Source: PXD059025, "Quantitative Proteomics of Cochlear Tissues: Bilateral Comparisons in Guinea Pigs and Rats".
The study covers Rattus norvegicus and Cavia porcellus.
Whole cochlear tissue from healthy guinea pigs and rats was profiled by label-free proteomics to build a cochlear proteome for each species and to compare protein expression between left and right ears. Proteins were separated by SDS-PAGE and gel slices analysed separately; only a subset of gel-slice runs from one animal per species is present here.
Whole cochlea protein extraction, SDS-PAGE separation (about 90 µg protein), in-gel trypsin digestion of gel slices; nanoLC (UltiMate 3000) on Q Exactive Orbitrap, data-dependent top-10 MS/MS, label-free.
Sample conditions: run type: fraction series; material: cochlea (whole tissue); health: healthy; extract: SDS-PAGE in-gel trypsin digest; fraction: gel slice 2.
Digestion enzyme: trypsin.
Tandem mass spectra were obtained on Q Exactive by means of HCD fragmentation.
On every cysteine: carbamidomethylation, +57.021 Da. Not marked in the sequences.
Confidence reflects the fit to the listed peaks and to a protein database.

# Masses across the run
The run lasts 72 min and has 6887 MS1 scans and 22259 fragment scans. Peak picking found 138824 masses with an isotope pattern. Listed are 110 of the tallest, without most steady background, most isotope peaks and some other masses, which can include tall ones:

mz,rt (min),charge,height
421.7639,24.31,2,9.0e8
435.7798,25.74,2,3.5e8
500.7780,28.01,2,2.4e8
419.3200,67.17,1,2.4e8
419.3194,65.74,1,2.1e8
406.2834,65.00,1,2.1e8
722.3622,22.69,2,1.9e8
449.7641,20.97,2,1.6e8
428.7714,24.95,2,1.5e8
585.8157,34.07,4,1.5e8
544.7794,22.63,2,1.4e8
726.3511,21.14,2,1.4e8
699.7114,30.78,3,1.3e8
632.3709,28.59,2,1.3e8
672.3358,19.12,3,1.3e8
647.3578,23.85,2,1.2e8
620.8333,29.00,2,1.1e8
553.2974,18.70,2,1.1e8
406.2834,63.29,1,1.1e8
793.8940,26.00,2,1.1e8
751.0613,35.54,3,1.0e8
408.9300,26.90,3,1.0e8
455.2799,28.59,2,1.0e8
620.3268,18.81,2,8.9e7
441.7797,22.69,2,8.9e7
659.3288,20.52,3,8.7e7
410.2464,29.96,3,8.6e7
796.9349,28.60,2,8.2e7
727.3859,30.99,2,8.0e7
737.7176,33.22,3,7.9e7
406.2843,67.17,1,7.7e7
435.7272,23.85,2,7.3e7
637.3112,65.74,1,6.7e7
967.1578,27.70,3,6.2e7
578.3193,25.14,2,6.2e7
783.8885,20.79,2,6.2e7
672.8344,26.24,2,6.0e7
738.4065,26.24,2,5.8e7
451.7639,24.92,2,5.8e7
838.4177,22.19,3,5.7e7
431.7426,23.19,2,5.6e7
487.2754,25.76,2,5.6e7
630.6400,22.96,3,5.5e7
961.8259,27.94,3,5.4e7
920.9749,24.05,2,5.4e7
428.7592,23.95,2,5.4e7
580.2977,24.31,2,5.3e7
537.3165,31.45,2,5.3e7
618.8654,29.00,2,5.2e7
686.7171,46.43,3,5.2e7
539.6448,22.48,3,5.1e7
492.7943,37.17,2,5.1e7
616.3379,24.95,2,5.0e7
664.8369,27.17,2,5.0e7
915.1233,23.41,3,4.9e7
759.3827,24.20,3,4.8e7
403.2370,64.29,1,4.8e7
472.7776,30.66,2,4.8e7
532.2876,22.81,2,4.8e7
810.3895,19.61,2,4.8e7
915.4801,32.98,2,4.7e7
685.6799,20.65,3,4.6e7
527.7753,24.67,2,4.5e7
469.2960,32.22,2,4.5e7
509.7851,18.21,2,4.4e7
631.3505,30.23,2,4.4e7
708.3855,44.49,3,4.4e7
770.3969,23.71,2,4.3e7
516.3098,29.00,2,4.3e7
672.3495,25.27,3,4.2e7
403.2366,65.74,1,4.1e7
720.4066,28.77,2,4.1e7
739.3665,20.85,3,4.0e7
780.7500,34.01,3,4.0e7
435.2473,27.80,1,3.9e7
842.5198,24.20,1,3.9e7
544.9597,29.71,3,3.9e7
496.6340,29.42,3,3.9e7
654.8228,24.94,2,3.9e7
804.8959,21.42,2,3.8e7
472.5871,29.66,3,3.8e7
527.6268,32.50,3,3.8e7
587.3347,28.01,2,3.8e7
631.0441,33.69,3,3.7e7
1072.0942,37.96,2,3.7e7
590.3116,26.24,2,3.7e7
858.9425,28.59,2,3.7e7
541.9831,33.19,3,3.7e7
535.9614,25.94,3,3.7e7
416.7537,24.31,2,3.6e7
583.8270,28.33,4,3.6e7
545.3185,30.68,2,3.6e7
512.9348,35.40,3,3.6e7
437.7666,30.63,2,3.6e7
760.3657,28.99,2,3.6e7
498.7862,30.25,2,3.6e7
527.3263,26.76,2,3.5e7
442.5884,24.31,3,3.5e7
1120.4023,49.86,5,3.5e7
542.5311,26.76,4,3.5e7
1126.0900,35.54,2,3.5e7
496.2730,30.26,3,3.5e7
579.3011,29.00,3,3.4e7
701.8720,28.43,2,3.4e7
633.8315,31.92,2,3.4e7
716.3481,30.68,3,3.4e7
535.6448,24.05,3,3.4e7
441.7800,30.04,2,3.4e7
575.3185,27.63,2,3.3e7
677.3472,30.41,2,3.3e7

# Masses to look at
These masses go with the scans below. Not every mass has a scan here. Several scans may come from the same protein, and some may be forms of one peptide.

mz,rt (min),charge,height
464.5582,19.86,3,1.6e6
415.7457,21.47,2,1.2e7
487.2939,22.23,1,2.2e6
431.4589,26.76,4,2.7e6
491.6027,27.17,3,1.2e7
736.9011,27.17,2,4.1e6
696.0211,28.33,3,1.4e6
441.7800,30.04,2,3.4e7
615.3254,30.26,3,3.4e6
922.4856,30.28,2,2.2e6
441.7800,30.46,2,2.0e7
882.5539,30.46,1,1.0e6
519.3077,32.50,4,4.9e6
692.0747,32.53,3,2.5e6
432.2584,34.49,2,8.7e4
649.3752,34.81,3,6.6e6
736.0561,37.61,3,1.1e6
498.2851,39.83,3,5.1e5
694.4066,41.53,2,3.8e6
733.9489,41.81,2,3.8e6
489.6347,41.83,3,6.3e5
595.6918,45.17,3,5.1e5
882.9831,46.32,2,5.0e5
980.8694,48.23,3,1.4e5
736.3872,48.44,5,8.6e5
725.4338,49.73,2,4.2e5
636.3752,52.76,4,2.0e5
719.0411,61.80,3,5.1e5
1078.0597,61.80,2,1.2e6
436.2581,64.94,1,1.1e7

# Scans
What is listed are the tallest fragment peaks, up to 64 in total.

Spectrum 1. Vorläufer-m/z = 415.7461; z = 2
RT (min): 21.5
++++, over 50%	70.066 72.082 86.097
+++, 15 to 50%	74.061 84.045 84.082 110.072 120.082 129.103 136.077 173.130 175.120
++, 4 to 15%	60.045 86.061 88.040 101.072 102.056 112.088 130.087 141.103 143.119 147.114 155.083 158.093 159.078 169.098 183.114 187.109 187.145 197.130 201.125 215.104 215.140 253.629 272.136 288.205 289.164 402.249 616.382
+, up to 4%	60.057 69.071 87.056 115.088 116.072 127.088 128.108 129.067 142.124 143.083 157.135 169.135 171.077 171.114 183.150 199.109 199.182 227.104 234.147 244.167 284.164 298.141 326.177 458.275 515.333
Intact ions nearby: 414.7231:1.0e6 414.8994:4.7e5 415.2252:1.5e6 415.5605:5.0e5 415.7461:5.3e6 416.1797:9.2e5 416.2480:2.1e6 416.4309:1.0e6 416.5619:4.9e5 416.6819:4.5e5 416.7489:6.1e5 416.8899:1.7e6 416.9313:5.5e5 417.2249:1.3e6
Leading candidate: VDTILNR (99%)
Source protein: Collagen alpha-3(VI) chain (Col6a3, A0A8I6AHL9)
Labelled peaks: L/I immonium at 86.10, V immonium at 72.08, y1 at 175.12, T immonium at 74.06, y3 at 402.25, a2 at 187.11, b2 at 215.10, y5 at 616.38, y1-NH3 at 158.09, y2-NH3 at 272.14, D immonium at 88.04, y2 at 289.16, R-NH3 immonium at 112.09, y4 at 515.33, b3-H2O at 298.14, N immonium at 87.06

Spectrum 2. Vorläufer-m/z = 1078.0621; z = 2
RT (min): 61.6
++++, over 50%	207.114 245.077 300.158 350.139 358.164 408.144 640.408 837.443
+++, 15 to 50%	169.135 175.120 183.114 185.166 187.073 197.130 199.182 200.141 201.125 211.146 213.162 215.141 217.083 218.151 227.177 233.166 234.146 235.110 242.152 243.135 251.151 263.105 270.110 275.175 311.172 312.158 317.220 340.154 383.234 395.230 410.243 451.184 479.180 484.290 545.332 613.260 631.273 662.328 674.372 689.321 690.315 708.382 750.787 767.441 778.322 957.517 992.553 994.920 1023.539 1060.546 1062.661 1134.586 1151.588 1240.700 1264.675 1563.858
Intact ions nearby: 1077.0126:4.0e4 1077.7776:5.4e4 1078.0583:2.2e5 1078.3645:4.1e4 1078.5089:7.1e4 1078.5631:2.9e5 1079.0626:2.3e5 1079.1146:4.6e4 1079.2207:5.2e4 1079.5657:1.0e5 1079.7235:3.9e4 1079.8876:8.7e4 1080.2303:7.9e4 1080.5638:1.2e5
Leading candidate: SFDELGEIIQSVYEDLVAK (99%)
Source protein: ATP-citrate synthase (Acly, P16638)
Labelled peaks: b3 at 350.14, a2 at 207.11, int(YED) at 408.14, int(DEL) at 358.16, int(ELG) at 300.16, y7 at 837.44, y10-NH3 at 1134.59, y11 at 1264.68, y5 at 545.33, b4 at 479.18, b2 at 235.11, y2 at 218.15, y10 at 1151.59, y2-NH3 at 201.13, y9 at 1023.54, y6 at 674.37, a4 at 451.18, b6-H2O at 631.27, y3 at 317.22, y2-H2O at 200.14, int(DEL-H2O) at 340.15, b7 at 778.32

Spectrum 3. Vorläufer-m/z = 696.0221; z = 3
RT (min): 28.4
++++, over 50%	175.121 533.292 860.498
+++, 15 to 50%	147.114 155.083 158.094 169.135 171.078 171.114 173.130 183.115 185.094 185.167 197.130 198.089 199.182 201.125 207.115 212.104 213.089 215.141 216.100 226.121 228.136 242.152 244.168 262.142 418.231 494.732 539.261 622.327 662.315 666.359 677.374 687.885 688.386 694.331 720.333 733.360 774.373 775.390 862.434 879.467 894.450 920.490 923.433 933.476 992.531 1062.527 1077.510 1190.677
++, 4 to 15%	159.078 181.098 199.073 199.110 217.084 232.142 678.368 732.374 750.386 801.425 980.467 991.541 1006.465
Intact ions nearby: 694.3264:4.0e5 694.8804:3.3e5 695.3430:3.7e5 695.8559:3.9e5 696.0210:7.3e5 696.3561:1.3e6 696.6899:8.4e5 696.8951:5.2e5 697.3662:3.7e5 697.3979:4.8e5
Leading candidate: QERPPEEGTAAGLQGFGVDK (90%)
Source protein: CKLF-like MARVEL transmembrane domain containing 5 (Cmtm5, D3ZQ46)
Labelled peaks: y1 at 147.11, y6 at 622.33, y7-NH3 at 733.36, y9 at 920.49, b10-H2O++ at 539.26, b6-NH3 at 720.33, y4 at 418.23, int(AGL) at 242.15, b10-H2O at 1077.51, y2 at 262.14, b8 at 923.43, b9-H2O at 1006.47, y10 at 991.54, y7 at 750.39, y7-H2O at 732.37

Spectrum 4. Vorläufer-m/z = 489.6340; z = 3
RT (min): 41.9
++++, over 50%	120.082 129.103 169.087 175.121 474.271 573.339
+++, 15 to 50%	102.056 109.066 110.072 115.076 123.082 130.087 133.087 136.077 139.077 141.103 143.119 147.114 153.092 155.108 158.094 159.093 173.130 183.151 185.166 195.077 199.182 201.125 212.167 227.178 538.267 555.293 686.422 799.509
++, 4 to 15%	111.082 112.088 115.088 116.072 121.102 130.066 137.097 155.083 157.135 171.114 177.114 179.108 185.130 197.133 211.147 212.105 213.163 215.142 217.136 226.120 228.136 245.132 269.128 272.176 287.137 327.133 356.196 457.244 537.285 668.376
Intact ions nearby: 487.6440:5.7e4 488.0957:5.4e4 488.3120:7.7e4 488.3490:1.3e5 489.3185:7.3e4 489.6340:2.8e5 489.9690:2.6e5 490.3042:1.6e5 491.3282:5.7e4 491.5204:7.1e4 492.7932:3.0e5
Leading candidate: QAGVQALILVGLER (99%)
Source protein: Collagen alpha-3(VI) chain (Col6a3, A0A8I6AHL9)
Labelled peaks: y1 at 175.12, y4 at 474.27, y5 at 573.34, y6 at 686.42, b6-NH3 at 538.27, y7 at 799.51, b6 at 555.29, y1-NH3 at 158.09, E immonium at 102.06, b4 at 356.20, int(AGV) at 228.14, y4-NH3 at 457.24, b6-H2O at 537.29, R-NH3 immonium at 112.09, y2-NH3 at 287.14, b7 at 668.38

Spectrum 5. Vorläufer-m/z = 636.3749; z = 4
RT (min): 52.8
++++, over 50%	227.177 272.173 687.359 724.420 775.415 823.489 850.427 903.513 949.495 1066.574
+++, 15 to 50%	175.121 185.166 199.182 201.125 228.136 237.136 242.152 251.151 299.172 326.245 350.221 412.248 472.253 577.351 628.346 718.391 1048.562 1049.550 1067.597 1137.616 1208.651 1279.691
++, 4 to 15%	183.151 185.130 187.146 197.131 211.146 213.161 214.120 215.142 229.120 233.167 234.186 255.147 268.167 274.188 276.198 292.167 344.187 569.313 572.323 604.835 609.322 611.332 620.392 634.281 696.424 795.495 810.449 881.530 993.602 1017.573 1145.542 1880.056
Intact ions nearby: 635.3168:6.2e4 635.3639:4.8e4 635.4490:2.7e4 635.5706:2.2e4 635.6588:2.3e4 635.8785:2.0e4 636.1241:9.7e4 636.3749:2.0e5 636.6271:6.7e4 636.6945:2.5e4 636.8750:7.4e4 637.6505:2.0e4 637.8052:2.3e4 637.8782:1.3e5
Leading candidate: VHIVGAFVVALGVAAAYKFGVAEPR picked at isotope +1 (99%)
Source protein: Cytochrome c oxidase subunit 6C-2 (Cox6c2, P11951)
Labelled peaks: y2 at 272.17, y7 at 775.42, b7 at 724.42, b8 at 823.49, y9 at 1066.57, y8 at 903.51, y9-H2O at 1048.56, y1 at 175.12, b6 at 577.35, b3 at 350.22, y10 at 1137.62, int(VGA) at 228.14, b8++ at 412.25, y6 at 628.35, y12 at 1279.69, y14++ at 718.39, y11 at 1208.65, y9-NH3 at 1049.55, int(IV-CO) at 185.17, b2 at 237.14, int(ALG) at 242.15, int(GVAA) at 299.17, y4 at 472.25, int(HI) at 251.15, int(YK) at 292.17, a7 at 696.42, y2-NH3 at 255.15, int(IV) at 213.16, int(AL) at 185.13, y16++ at 810.45, int(AAA) at 214.12, y11++ at 604.84, a8 at 795.50, b10 at 993.60, y10++ at 569.31

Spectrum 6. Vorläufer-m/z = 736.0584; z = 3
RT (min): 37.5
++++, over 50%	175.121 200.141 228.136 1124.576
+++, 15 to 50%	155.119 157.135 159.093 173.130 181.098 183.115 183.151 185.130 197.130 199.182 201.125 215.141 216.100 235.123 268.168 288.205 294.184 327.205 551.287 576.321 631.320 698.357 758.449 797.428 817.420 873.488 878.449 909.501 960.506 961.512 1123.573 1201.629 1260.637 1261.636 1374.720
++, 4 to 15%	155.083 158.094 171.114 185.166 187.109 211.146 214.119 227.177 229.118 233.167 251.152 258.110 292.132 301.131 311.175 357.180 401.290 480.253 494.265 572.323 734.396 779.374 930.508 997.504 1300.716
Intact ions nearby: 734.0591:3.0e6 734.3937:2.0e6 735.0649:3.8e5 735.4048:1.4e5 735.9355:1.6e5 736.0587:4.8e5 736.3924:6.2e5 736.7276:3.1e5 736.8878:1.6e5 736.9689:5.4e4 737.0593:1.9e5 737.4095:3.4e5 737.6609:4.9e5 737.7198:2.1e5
Leading candidate: ISQVEDPHVGLAYVFGPYSK (90%)
Source protein: Collagen alpha-1(XVIII) chain (Col18a1, A0A8I6GLR1)
Labelled peaks: b2-H2O at 183.12, b2 at 201.13, y6 at 698.36, a2 at 173.13, y5 at 551.29, y11 at 1201.63, y7 at 797.43, y4 at 494.27, y12 at 1300.72, b3-H2O at 311.18

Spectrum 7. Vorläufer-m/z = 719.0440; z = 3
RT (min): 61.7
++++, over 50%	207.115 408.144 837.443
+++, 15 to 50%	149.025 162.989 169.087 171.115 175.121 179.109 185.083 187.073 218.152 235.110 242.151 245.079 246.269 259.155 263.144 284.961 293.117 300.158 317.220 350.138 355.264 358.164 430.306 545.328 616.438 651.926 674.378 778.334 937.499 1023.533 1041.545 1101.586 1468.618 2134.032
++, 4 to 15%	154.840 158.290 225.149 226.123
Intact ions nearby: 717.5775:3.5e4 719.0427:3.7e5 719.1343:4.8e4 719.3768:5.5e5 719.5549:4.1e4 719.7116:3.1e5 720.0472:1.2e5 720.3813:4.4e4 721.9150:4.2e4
The same neutral mass as scan 2, at another charge and at about the same time. Shared peaks include that scan's b2, b3, b7, y2, y3, y6 and y7.
Leading candidate: SFDELGEIIQSVYEDLVAK (99%)
Source protein: ATP-citrate synthase (Acly, P16638)
Labelled peaks: a2 at 207.12, y7 at 837.44, int(YED) at 408.14, int(DEL) at 358.16, b2 at 235.11, int(ELG) at 300.16, b7 at 778.33, y4 at 430.31, b3 at 350.14, y6 at 674.38, y3 at 317.22, y2 at 218.15

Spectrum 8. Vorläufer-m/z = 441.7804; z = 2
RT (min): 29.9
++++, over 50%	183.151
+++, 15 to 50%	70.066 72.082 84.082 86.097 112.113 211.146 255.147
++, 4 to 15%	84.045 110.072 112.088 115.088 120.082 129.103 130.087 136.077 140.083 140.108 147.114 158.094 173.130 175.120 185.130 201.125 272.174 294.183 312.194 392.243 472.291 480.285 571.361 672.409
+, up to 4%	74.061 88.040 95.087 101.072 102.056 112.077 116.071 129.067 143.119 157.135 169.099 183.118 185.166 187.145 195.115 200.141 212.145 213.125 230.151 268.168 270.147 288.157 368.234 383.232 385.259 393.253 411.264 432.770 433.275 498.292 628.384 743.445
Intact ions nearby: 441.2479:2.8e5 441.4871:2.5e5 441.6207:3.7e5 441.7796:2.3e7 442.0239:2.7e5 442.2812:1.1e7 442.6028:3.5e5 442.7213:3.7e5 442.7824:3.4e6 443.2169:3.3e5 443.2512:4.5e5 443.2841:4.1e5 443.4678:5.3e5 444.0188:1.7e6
Leading candidate: SLIPSIPR (95%)
Source protein: non-specific serine/threonine protein kinase (ULK2, H0VG05, Cavia porcellus)
Labelled peaks: L/I immonium at 86.10, P immonium at 70.07, y2-NH3 at 255.15, y1 at 175.12, y4 at 472.29, y2 at 272.17, a2 at 173.13, b2 at 201.13, R-NH3 immonium at 112.09, y1-NH3 at 158.09, b5-H2O at 480.29, precursor-H2O++ at 432.77, b4 at 411.26, b4-H2O at 393.25, b5 at 498.29, y3 at 385.26, y3-NH3 at 368.23

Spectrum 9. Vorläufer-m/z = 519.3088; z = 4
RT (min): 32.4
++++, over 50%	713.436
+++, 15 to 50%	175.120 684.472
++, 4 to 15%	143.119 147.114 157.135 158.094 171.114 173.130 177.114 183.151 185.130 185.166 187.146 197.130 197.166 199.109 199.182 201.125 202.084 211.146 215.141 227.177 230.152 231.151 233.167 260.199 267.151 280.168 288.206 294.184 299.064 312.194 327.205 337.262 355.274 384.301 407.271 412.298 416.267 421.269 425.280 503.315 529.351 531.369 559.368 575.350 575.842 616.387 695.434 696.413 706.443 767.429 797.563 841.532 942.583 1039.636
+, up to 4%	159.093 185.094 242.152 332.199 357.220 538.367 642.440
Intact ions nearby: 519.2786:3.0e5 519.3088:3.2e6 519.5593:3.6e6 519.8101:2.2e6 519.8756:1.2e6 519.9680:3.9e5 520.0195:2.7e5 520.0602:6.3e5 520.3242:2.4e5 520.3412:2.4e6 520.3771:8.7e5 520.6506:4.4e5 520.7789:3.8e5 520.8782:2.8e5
Leading candidate: KVAIFFSNQPTKPSLQLR (99%)
Source protein: Collagen alpha-3(VI) chain (Col6a3, A0A8I6AHL9)
Labelled peaks: y6 at 713.44, y1 at 175.12, y9 at 1039.64, b5 at 559.37, y7 at 841.53, y8 at 942.58, y5 at 616.39, int(TK) at 230.15, y3 at 416.27, int(VA) at 171.11, int(SL) at 201.13, y4 at 529.35, int(AI-CO) at 157.14, y10-NH3++ at 575.84, b4 at 412.30, b2-NH3 at 211.15, a5 at 531.37, int(PT) at 199.11, y2 at 288.21, y6-NH3 at 696.41, int(SL-CO) at 173.13, int(AI) at 185.13, int(PTK) at 327.21, y7++ at 421.27, y1-NH3 at 158.09, a4 at 384.30, y10-H2O++ at 575.35, int(VA-CO) at 143.12, y6-H2O at 695.43, int(SN) at 202.08, b6 at 706.44, int(AIF) at 332.20, int(PS) at 185.09, int(LQ) at 242.15, y6++ at 357.22

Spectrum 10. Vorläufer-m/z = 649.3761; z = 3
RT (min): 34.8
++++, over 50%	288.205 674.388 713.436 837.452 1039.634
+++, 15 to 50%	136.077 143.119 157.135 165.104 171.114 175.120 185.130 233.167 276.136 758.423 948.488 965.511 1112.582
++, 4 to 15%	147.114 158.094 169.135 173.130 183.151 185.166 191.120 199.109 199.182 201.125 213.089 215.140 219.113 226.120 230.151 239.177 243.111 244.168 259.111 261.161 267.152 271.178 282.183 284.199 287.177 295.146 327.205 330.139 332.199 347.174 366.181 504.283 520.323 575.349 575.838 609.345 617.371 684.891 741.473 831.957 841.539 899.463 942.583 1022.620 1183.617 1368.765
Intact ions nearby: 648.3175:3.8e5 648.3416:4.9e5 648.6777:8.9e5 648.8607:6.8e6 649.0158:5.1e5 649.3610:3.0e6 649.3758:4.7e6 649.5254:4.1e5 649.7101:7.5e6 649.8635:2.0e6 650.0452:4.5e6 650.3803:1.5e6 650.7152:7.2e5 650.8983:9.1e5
Against scan 9, the neutral mass is about 128.10 Da lighter. Recurring here: scan 9's y1, y2, y6, y7, y8 and y9. Moved by the same mass: scan 9's b4 to 284.20 (b3 here).
Leading candidate: VAIFFSNQPTKPSLQLR (99%)
Source protein: Collagen alpha-3(VI) chain (Col6a3, A0A8I6AHL9)
Labelled peaks: y2 at 288.21, y9 at 1039.63, y6 at 713.44, y1 at 175.12, b2 at 171.11, a2 at 143.12, int(IF-CO) at 233.17, y13++ at 758.42, int(SL) at 201.13, int(FF-CO) at 267.15, int(PTK) at 327.21, y14++ at 831.96, int(SL-CO) at 173.13, y12++ at 684.89, int(IF) at 261.16, y8 at 942.58, y10-NH3++ at 575.84, y7 at 841.54, int(FF) at 295.15, b3 at 284.20, y2-NH3 at 271.18, y10-H2O++ at 575.35, int(TK) at 230.15, y9++ at 520.32, int(NQ) at 243.11, y1-NH3 at 158.09, int(QP) at 226.12, y12 at 1368.77, int(PT) at 199.11
Likely co-fragmented peptide: IAFQYGITDLR, 2+, precursor 648.86. Ions: b2 at 185.13, b3 at 332.20, y4 at 504.28, y5 at 617.37, y6 at 674.39, y7 at 837.45, y8 at 965.51, y9 at 1112.58, y10 at 1183.62

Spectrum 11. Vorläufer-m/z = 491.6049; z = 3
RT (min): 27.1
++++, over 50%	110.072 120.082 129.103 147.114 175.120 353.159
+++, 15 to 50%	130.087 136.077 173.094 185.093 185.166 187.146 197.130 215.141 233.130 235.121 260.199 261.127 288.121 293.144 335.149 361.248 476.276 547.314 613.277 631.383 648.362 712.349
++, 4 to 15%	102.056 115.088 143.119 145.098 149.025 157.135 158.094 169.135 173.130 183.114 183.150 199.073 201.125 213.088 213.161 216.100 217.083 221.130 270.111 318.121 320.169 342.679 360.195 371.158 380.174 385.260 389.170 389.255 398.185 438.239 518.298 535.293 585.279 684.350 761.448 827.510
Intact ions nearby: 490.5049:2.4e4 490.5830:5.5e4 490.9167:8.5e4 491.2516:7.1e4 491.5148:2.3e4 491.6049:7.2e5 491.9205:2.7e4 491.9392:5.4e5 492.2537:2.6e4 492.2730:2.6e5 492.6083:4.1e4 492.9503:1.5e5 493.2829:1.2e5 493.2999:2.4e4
Leading candidate: SQHPYVLTADTLK (99%)
Source protein: Collagen alpha-3(VI) chain (Col6a3, A0A8I6AHL9)
Labelled peaks: H immonium at 110.07, y1-H2O at 129.10, b3 at 353.16, y1 at 147.11, Y immonium at 136.08, y6 at 648.36, y1-NH3 at 130.09, b3-H2O at 335.15, b5 at 613.28, int(TAD) at 288.12, y5 at 547.31, y3 at 361.25, y2 at 260.20, b6 at 712.35, y4 at 476.28, int(TADT) at 389.17, a6 at 684.35, int(HPY) at 398.19, a5 at 585.28, int(TAD-H2O) at 270.11, y7 at 761.45, b2 at 216.10, b2-NH3 at 199.07, int(PYV) at 360.20

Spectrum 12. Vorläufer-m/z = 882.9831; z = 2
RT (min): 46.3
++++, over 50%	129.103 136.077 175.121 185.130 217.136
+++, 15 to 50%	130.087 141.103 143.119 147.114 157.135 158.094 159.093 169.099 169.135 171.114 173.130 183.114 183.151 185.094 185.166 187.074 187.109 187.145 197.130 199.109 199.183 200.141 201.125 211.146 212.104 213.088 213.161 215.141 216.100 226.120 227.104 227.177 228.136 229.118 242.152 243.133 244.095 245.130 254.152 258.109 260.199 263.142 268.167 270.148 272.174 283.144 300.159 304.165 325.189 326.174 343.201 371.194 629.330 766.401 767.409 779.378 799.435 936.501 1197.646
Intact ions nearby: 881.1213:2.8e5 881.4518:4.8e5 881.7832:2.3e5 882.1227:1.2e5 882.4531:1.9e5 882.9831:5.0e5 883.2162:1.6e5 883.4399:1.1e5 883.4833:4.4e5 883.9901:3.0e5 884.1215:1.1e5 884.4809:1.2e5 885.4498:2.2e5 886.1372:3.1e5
Leading candidate: LAGEITSVIDYVEDIK (90%)
Source protein: Laminin subunit alpha 2 (Lama2, A0A8I5ZPP7)
Labelled peaks: Y immonium at 136.08, y1-H2O at 129.10, b2 at 185.13, y1 at 147.11, b3 at 242.15, a2 at 157.14, b4 at 371.19, int(AGE) at 258.11, y1-NH3 at 130.09, y2 at 260.20, a4 at 343.20, y6 at 766.40, int(GEI) at 300.16

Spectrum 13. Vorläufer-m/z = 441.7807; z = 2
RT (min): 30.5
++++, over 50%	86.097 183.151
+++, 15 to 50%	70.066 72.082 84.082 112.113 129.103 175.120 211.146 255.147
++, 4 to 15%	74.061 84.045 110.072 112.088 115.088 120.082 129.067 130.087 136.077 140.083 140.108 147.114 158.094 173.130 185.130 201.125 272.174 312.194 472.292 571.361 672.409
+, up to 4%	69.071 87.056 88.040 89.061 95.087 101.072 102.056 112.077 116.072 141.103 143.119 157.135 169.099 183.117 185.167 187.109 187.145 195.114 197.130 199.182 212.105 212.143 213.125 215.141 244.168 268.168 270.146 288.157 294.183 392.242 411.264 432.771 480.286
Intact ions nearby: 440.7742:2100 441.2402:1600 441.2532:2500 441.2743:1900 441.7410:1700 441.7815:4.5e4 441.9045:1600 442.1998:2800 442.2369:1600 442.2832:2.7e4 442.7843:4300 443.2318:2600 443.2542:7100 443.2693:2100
The same precursor as scan 8. The peaks in common include scan 8's b2, b4, y1, y2 and y4.
Leading candidate: SLIPSIPR (95%)
Source protein: non-specific serine/threonine protein kinase (ULK2, H0VG05, Cavia porcellus)
Labelled peaks: L/I immonium at 86.10, P immonium at 70.07, y2-NH3 at 255.15, y1 at 175.12, y4 at 472.29, y2 at 272.17, b2 at 201.13, a2 at 173.13, R-NH3 immonium at 112.09, y1-NH3 at 158.09, b5-H2O at 480.29, b2-H2O at 183.12, precursor-H2O++ at 432.77, b4 at 411.26

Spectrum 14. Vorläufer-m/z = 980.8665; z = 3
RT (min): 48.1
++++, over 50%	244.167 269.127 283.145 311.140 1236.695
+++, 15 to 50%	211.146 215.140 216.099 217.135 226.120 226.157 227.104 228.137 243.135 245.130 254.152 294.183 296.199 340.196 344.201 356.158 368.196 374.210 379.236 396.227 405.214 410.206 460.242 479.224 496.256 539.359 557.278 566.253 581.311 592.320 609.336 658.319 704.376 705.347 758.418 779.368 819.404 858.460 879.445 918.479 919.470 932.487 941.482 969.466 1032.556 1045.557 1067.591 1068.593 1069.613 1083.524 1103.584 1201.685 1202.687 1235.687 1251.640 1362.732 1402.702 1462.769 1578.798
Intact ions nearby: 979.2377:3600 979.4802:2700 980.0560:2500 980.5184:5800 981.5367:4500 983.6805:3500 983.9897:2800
Leading candidate: unknown

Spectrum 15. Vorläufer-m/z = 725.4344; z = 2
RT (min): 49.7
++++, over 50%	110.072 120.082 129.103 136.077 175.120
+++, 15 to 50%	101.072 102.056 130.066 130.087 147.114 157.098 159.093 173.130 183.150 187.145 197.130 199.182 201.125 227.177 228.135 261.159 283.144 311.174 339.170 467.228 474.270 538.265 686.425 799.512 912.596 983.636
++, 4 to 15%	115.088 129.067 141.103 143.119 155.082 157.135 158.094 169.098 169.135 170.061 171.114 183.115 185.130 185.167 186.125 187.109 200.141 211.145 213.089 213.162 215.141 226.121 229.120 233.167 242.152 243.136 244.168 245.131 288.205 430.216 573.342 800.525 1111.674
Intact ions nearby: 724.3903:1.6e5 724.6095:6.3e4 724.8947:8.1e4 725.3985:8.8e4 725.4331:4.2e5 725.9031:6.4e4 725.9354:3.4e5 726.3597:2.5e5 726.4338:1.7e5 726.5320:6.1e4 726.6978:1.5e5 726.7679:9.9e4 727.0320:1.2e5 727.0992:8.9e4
Relative to scan 4, the neutral mass is about 17.03 Da lighter. The peaks in common include that scan's y1, y4, y5, y6 and y7. Moved by the same mass: that scan's b4 to 339.17, b6 to 538.27.
Leading candidate: (pyro)-QAGVQALILVGLER (99%)
Source protein: Collagen alpha-3(VI) chain (Col6a3, A0A8I6AHL9)
Labelled peaks: y1 at 175.12, a4 at 311.17, b6 at 538.27, y6 at 686.43, b4 at 339.17, y7 at 799.51, y4 at 474.27, Q immonium at 101.07, b5 at 467.23, y8 at 912.60, int(AGV) at 228.14, y9 at 983.64, E immonium at 102.06, y5 at 573.34, y1-NH3 at 158.09, a2 at 155.08

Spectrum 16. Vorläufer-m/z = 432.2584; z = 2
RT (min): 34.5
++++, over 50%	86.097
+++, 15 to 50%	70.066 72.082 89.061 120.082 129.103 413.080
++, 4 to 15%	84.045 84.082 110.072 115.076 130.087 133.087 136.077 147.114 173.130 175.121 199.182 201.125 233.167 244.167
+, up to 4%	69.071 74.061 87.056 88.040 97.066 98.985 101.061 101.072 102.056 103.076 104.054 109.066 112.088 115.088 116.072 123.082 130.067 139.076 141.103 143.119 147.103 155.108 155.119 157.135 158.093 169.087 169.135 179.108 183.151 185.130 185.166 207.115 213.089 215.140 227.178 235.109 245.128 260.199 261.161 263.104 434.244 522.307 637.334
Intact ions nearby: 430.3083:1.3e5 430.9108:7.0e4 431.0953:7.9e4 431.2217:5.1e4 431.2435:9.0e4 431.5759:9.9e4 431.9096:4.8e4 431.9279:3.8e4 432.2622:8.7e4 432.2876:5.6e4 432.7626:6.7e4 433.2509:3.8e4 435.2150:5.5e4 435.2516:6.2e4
Leading candidate: not identified

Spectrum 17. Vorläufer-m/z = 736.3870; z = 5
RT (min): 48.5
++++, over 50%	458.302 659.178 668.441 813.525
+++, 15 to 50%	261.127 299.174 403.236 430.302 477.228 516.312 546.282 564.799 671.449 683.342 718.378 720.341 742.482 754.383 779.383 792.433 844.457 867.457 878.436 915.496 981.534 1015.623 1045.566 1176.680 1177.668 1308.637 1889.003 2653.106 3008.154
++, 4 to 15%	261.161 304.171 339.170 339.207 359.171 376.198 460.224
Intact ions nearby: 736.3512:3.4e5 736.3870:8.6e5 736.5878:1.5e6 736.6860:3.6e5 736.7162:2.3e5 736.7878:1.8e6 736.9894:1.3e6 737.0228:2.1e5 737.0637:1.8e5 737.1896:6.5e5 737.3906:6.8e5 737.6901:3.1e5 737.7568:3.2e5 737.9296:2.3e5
Leading candidate: unknown

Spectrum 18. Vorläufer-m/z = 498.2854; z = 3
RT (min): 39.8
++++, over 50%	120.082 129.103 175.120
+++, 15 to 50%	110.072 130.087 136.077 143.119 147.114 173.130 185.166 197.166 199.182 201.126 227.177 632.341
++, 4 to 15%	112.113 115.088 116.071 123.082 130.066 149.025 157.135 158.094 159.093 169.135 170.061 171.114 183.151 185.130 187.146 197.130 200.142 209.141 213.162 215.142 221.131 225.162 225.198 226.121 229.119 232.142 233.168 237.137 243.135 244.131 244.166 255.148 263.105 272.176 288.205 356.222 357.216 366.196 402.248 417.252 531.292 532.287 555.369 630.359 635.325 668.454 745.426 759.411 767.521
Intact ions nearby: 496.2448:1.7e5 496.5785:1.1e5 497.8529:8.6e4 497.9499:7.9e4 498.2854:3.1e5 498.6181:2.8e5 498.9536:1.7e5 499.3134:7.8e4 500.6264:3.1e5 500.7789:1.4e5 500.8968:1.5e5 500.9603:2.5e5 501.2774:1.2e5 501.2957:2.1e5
Leading candidate: KDFMILLTNLER (99%)
Source protein: Laminin subunit alpha 2 (Lama2, A0A8I5ZPP7)
Labelled peaks: F immonium at 120.08, y1 at 175.12, y5 at 632.34, y4 at 531.29, y6 at 745.43, b5 at 635.33, y1-NH3 at 158.09, b2 at 244.13, b6-NH3++ at 366.20, y3 at 417.25, b2-H2O at 226.12

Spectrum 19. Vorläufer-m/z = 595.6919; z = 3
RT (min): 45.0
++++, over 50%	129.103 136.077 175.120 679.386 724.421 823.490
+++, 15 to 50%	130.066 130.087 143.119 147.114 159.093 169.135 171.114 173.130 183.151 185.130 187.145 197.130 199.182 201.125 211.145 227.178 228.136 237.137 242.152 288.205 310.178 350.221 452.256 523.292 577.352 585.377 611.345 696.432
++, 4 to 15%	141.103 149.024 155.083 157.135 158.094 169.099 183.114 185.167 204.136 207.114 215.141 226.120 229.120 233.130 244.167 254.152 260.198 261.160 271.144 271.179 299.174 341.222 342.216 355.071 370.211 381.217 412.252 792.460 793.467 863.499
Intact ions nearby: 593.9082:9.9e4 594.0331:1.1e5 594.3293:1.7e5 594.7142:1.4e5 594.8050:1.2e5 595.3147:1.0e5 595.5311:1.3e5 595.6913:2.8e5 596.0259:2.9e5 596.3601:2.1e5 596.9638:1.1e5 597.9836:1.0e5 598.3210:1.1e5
Leading candidate: VHIVGAFVVALGVAAAYK (99%)
Source protein: Cytochrome c oxidase subunit 6C-2 (Cox6c2, P11951)
Labelled peaks: b7 at 724.42, b8 at 823.49, y1-H2O at 129.10, y7 at 679.39, Y immonium at 136.08, y1 at 147.11, b6 at 577.35, b3 at 350.22, b2 at 237.14, y1-NH3 at 130.09, y2 at 310.18, int(VGA) at 228.14, int(ALG) at 242.15, y5 at 523.29, y4 at 452.26, y9 at 863.50, int(GVAA) at 299.17, y3 at 381.22, y8 iso1 at 793.47, y8 at 792.46, int(IVGA) at 341.22, b8++ at 412.25

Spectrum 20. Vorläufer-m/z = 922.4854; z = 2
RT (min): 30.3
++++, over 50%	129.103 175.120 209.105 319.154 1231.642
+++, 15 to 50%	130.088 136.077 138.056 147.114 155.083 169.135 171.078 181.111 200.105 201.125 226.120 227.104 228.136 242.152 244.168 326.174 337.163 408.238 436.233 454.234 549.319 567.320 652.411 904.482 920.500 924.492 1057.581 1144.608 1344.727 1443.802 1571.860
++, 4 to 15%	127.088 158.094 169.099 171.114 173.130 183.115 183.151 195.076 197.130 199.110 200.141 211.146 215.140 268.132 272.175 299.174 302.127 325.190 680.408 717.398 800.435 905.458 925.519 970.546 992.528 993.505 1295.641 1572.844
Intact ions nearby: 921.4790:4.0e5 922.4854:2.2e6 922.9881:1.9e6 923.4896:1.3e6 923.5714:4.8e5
Leading candidate: HAQVISSSGIM(ox)SLGIGDR (90%)
Source protein: Collagen alpha-3(VI) chain (Col6a3, A0A8I6AHL9)
Labelled peaks: b2 at 209.11, b3-H2O at 319.15, y1 at 175.12, y13-CH4SO at 1231.64, b4 at 436.23, b3 at 337.16, y14-CH4SO at 1344.73, a2 at 181.11, y15-CH4SO at 1443.80, int(GIG) at 228.14, a4 at 408.24, y12-CH4SO at 1144.61, y16-CH4SO at 1571.86, b5 at 549.32, y10-CH4SO at 970.55, int(AQV) at 299.17, y13 at 1295.64, y8-CH4SO at 800.44, y1-NH3 at 158.09, y7 at 717.40

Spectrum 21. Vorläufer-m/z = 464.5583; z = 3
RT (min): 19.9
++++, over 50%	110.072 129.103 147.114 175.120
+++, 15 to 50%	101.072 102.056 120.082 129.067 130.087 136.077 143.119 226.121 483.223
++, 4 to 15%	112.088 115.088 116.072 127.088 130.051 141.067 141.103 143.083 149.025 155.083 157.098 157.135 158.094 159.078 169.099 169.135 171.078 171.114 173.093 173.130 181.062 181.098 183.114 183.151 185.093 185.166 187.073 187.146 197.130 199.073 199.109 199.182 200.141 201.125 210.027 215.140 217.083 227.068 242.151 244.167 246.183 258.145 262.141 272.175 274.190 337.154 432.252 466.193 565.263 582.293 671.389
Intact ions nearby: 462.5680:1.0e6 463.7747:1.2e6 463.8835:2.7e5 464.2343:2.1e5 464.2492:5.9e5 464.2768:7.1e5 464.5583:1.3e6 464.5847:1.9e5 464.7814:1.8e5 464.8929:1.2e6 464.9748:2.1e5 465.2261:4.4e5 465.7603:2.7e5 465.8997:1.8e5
Leading candidate: GAEDSTYHVAVDK (90%)
Source protein: Leukemia inhibitory factor receptor (Lifr, O70535)
Labelled peaks: y1-H2O at 129.10, H immonium at 110.07, y1 at 147.11, y1-NH3 at 130.09, Y immonium at 136.08, a2 at 101.07, E immonium at 102.06, b2 at 129.07, y2 at 262.14, y4 at 432.25

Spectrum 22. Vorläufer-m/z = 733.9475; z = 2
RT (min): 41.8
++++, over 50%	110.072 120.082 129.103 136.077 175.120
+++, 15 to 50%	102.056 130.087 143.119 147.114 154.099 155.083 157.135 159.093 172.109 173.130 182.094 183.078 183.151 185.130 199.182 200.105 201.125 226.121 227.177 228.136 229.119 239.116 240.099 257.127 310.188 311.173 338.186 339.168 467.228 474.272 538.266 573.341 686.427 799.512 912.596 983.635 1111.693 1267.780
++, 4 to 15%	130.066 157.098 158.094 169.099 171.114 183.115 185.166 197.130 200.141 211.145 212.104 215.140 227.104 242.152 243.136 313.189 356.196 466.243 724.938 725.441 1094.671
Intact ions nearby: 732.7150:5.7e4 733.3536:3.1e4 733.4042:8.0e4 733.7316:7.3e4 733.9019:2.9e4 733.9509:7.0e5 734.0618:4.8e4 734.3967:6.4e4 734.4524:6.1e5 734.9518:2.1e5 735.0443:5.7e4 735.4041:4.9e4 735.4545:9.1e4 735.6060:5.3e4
Same neutral mass as scan 4, in a different charge state and at about the same time. Recurring here: scan 4's b4, y1, y4, y5, y6 and y7.
Leading candidate: QAGVQALILVGLER (99%)
Source protein: Collagen alpha-3(VI) chain (Col6a3, A0A8I6AHL9)
Labelled peaks: int(GV-CO) at 129.10, y1 at 175.12, y9 at 983.64, y6 at 686.43, y7 at 799.51, b2 at 200.11, y8 at 912.60, y10 at 1111.69, y4 at 474.27, b6-NH3 at 538.27, a2 at 172.11, b4-NH3 at 339.17, b3 at 257.13, b2-H2O at 182.09, y5 at 573.34, int(VQ) at 228.14, b4-H2O at 338.19, b2-NH3 at 183.08, b3-H2O at 239.12, int(AL-CO) at 157.14, b5-NH3 at 467.23, E immonium at 102.06, y12 at 1267.78, int(AL) at 185.13, int(GL-CO) at 143.12, int(LI-CO) at 199.18, int(LI) at 227.18, b3-NH3 at 240.10, b4 at 356.20, int(GL) at 171.11, int(LE-CO) at 215.14, y10-NH3 at 1094.67, y1-NH3 at 158.09, int(GV) at 157.10, int(VQ-CO) at 200.14, precursor-H2O++ iso1 at 725.44, int(QAL) at 313.19, precursor-H2O++ at 724.94, b5-H2O at 466.24, int(LE) at 243.14

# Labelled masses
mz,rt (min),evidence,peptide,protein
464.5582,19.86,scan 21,GAEDSTYHVAVDK,Lifr
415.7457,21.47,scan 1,VDTILNR,Col6a3
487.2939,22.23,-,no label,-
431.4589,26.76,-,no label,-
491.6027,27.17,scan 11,SQHPYVLTADTLK,Col6a3
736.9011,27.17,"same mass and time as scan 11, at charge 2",SQHPYVLTADTLK,Col6a3
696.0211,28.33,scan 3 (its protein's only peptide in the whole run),QERPPEEGTAAGLQGFGVDK,Cmtm5 (rests on one peptide)
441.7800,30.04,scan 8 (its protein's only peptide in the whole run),SLIPSIPR,ULK2 (rests on one peptide)
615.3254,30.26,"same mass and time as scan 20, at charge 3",HAQVISSSGIM(ox)SLGIGDR,Col6a3
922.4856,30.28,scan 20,HAQVISSSGIM(ox)SLGIGDR,Col6a3
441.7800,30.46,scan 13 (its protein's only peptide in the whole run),SLIPSIPR,ULK2 (rests on one peptide)
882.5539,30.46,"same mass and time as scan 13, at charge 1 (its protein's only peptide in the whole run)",SLIPSIPR,ULK2 (rests on one peptide)
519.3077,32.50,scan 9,KVAIFFSNQPTKPSLQLR,Col6a3
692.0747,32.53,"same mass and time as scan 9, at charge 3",KVAIFFSNQPTKPSLQLR,Col6a3
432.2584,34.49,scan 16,no label,-
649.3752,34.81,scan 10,VAIFFSNQPTKPSLQLR,Col6a3
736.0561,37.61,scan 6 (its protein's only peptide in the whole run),ISQVEDPHVGLAYVFGPYSK,Col18a1 (rests on one peptide)
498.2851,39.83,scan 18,KDFMILLTNLER,Lama2
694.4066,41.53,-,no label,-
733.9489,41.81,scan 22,QAGVQALILVGLER,Col6a3
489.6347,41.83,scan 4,QAGVQALILVGLER,Col6a3
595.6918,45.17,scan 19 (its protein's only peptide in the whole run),VHIVGAFVVALGVAAAYK,Cox6c2 (rests on one peptide)
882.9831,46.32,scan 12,LAGEITSVIDYVEDIK,Lama2
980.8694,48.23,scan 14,no label,-
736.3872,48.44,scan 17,no label,-
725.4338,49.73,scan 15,(pyro)-QAGVQALILVGLER,Col6a3
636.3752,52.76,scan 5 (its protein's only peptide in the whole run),VHIVGAFVVALGVAAAYKFGVAEPR picked at isotope +1,Cox6c2 (rests on one peptide)
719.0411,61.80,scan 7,SFDELGEIIQSVYEDLVAK,Acly
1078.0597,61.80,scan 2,SFDELGEIIQSVYEDLVAK,Acly
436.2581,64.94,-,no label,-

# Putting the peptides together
- Scans 1, 4, 9, 10, 11, 15, 20 and 22: 6 peptides of Collagen alpha-3(VI) chain (Col6a3, A0A8I6AHL9). These scans cover residues 1557-1574, 1859-1865, 1916-1928, 1968-1981 and 2507-2524 of its 3316 residues.
- Scans 5 and 19: 2 peptides of Cytochrome c oxidase subunit 6C-2 (Cox6c2, P11951). These scans cover residues 22-46 of its 76 residues.
- Scans 12 and 18: 2 peptides of Laminin subunit alpha 2 (Lama2, A0A8I5ZPP7). These scans cover residues 759-770 and 1932-1947 of its 3203 residues.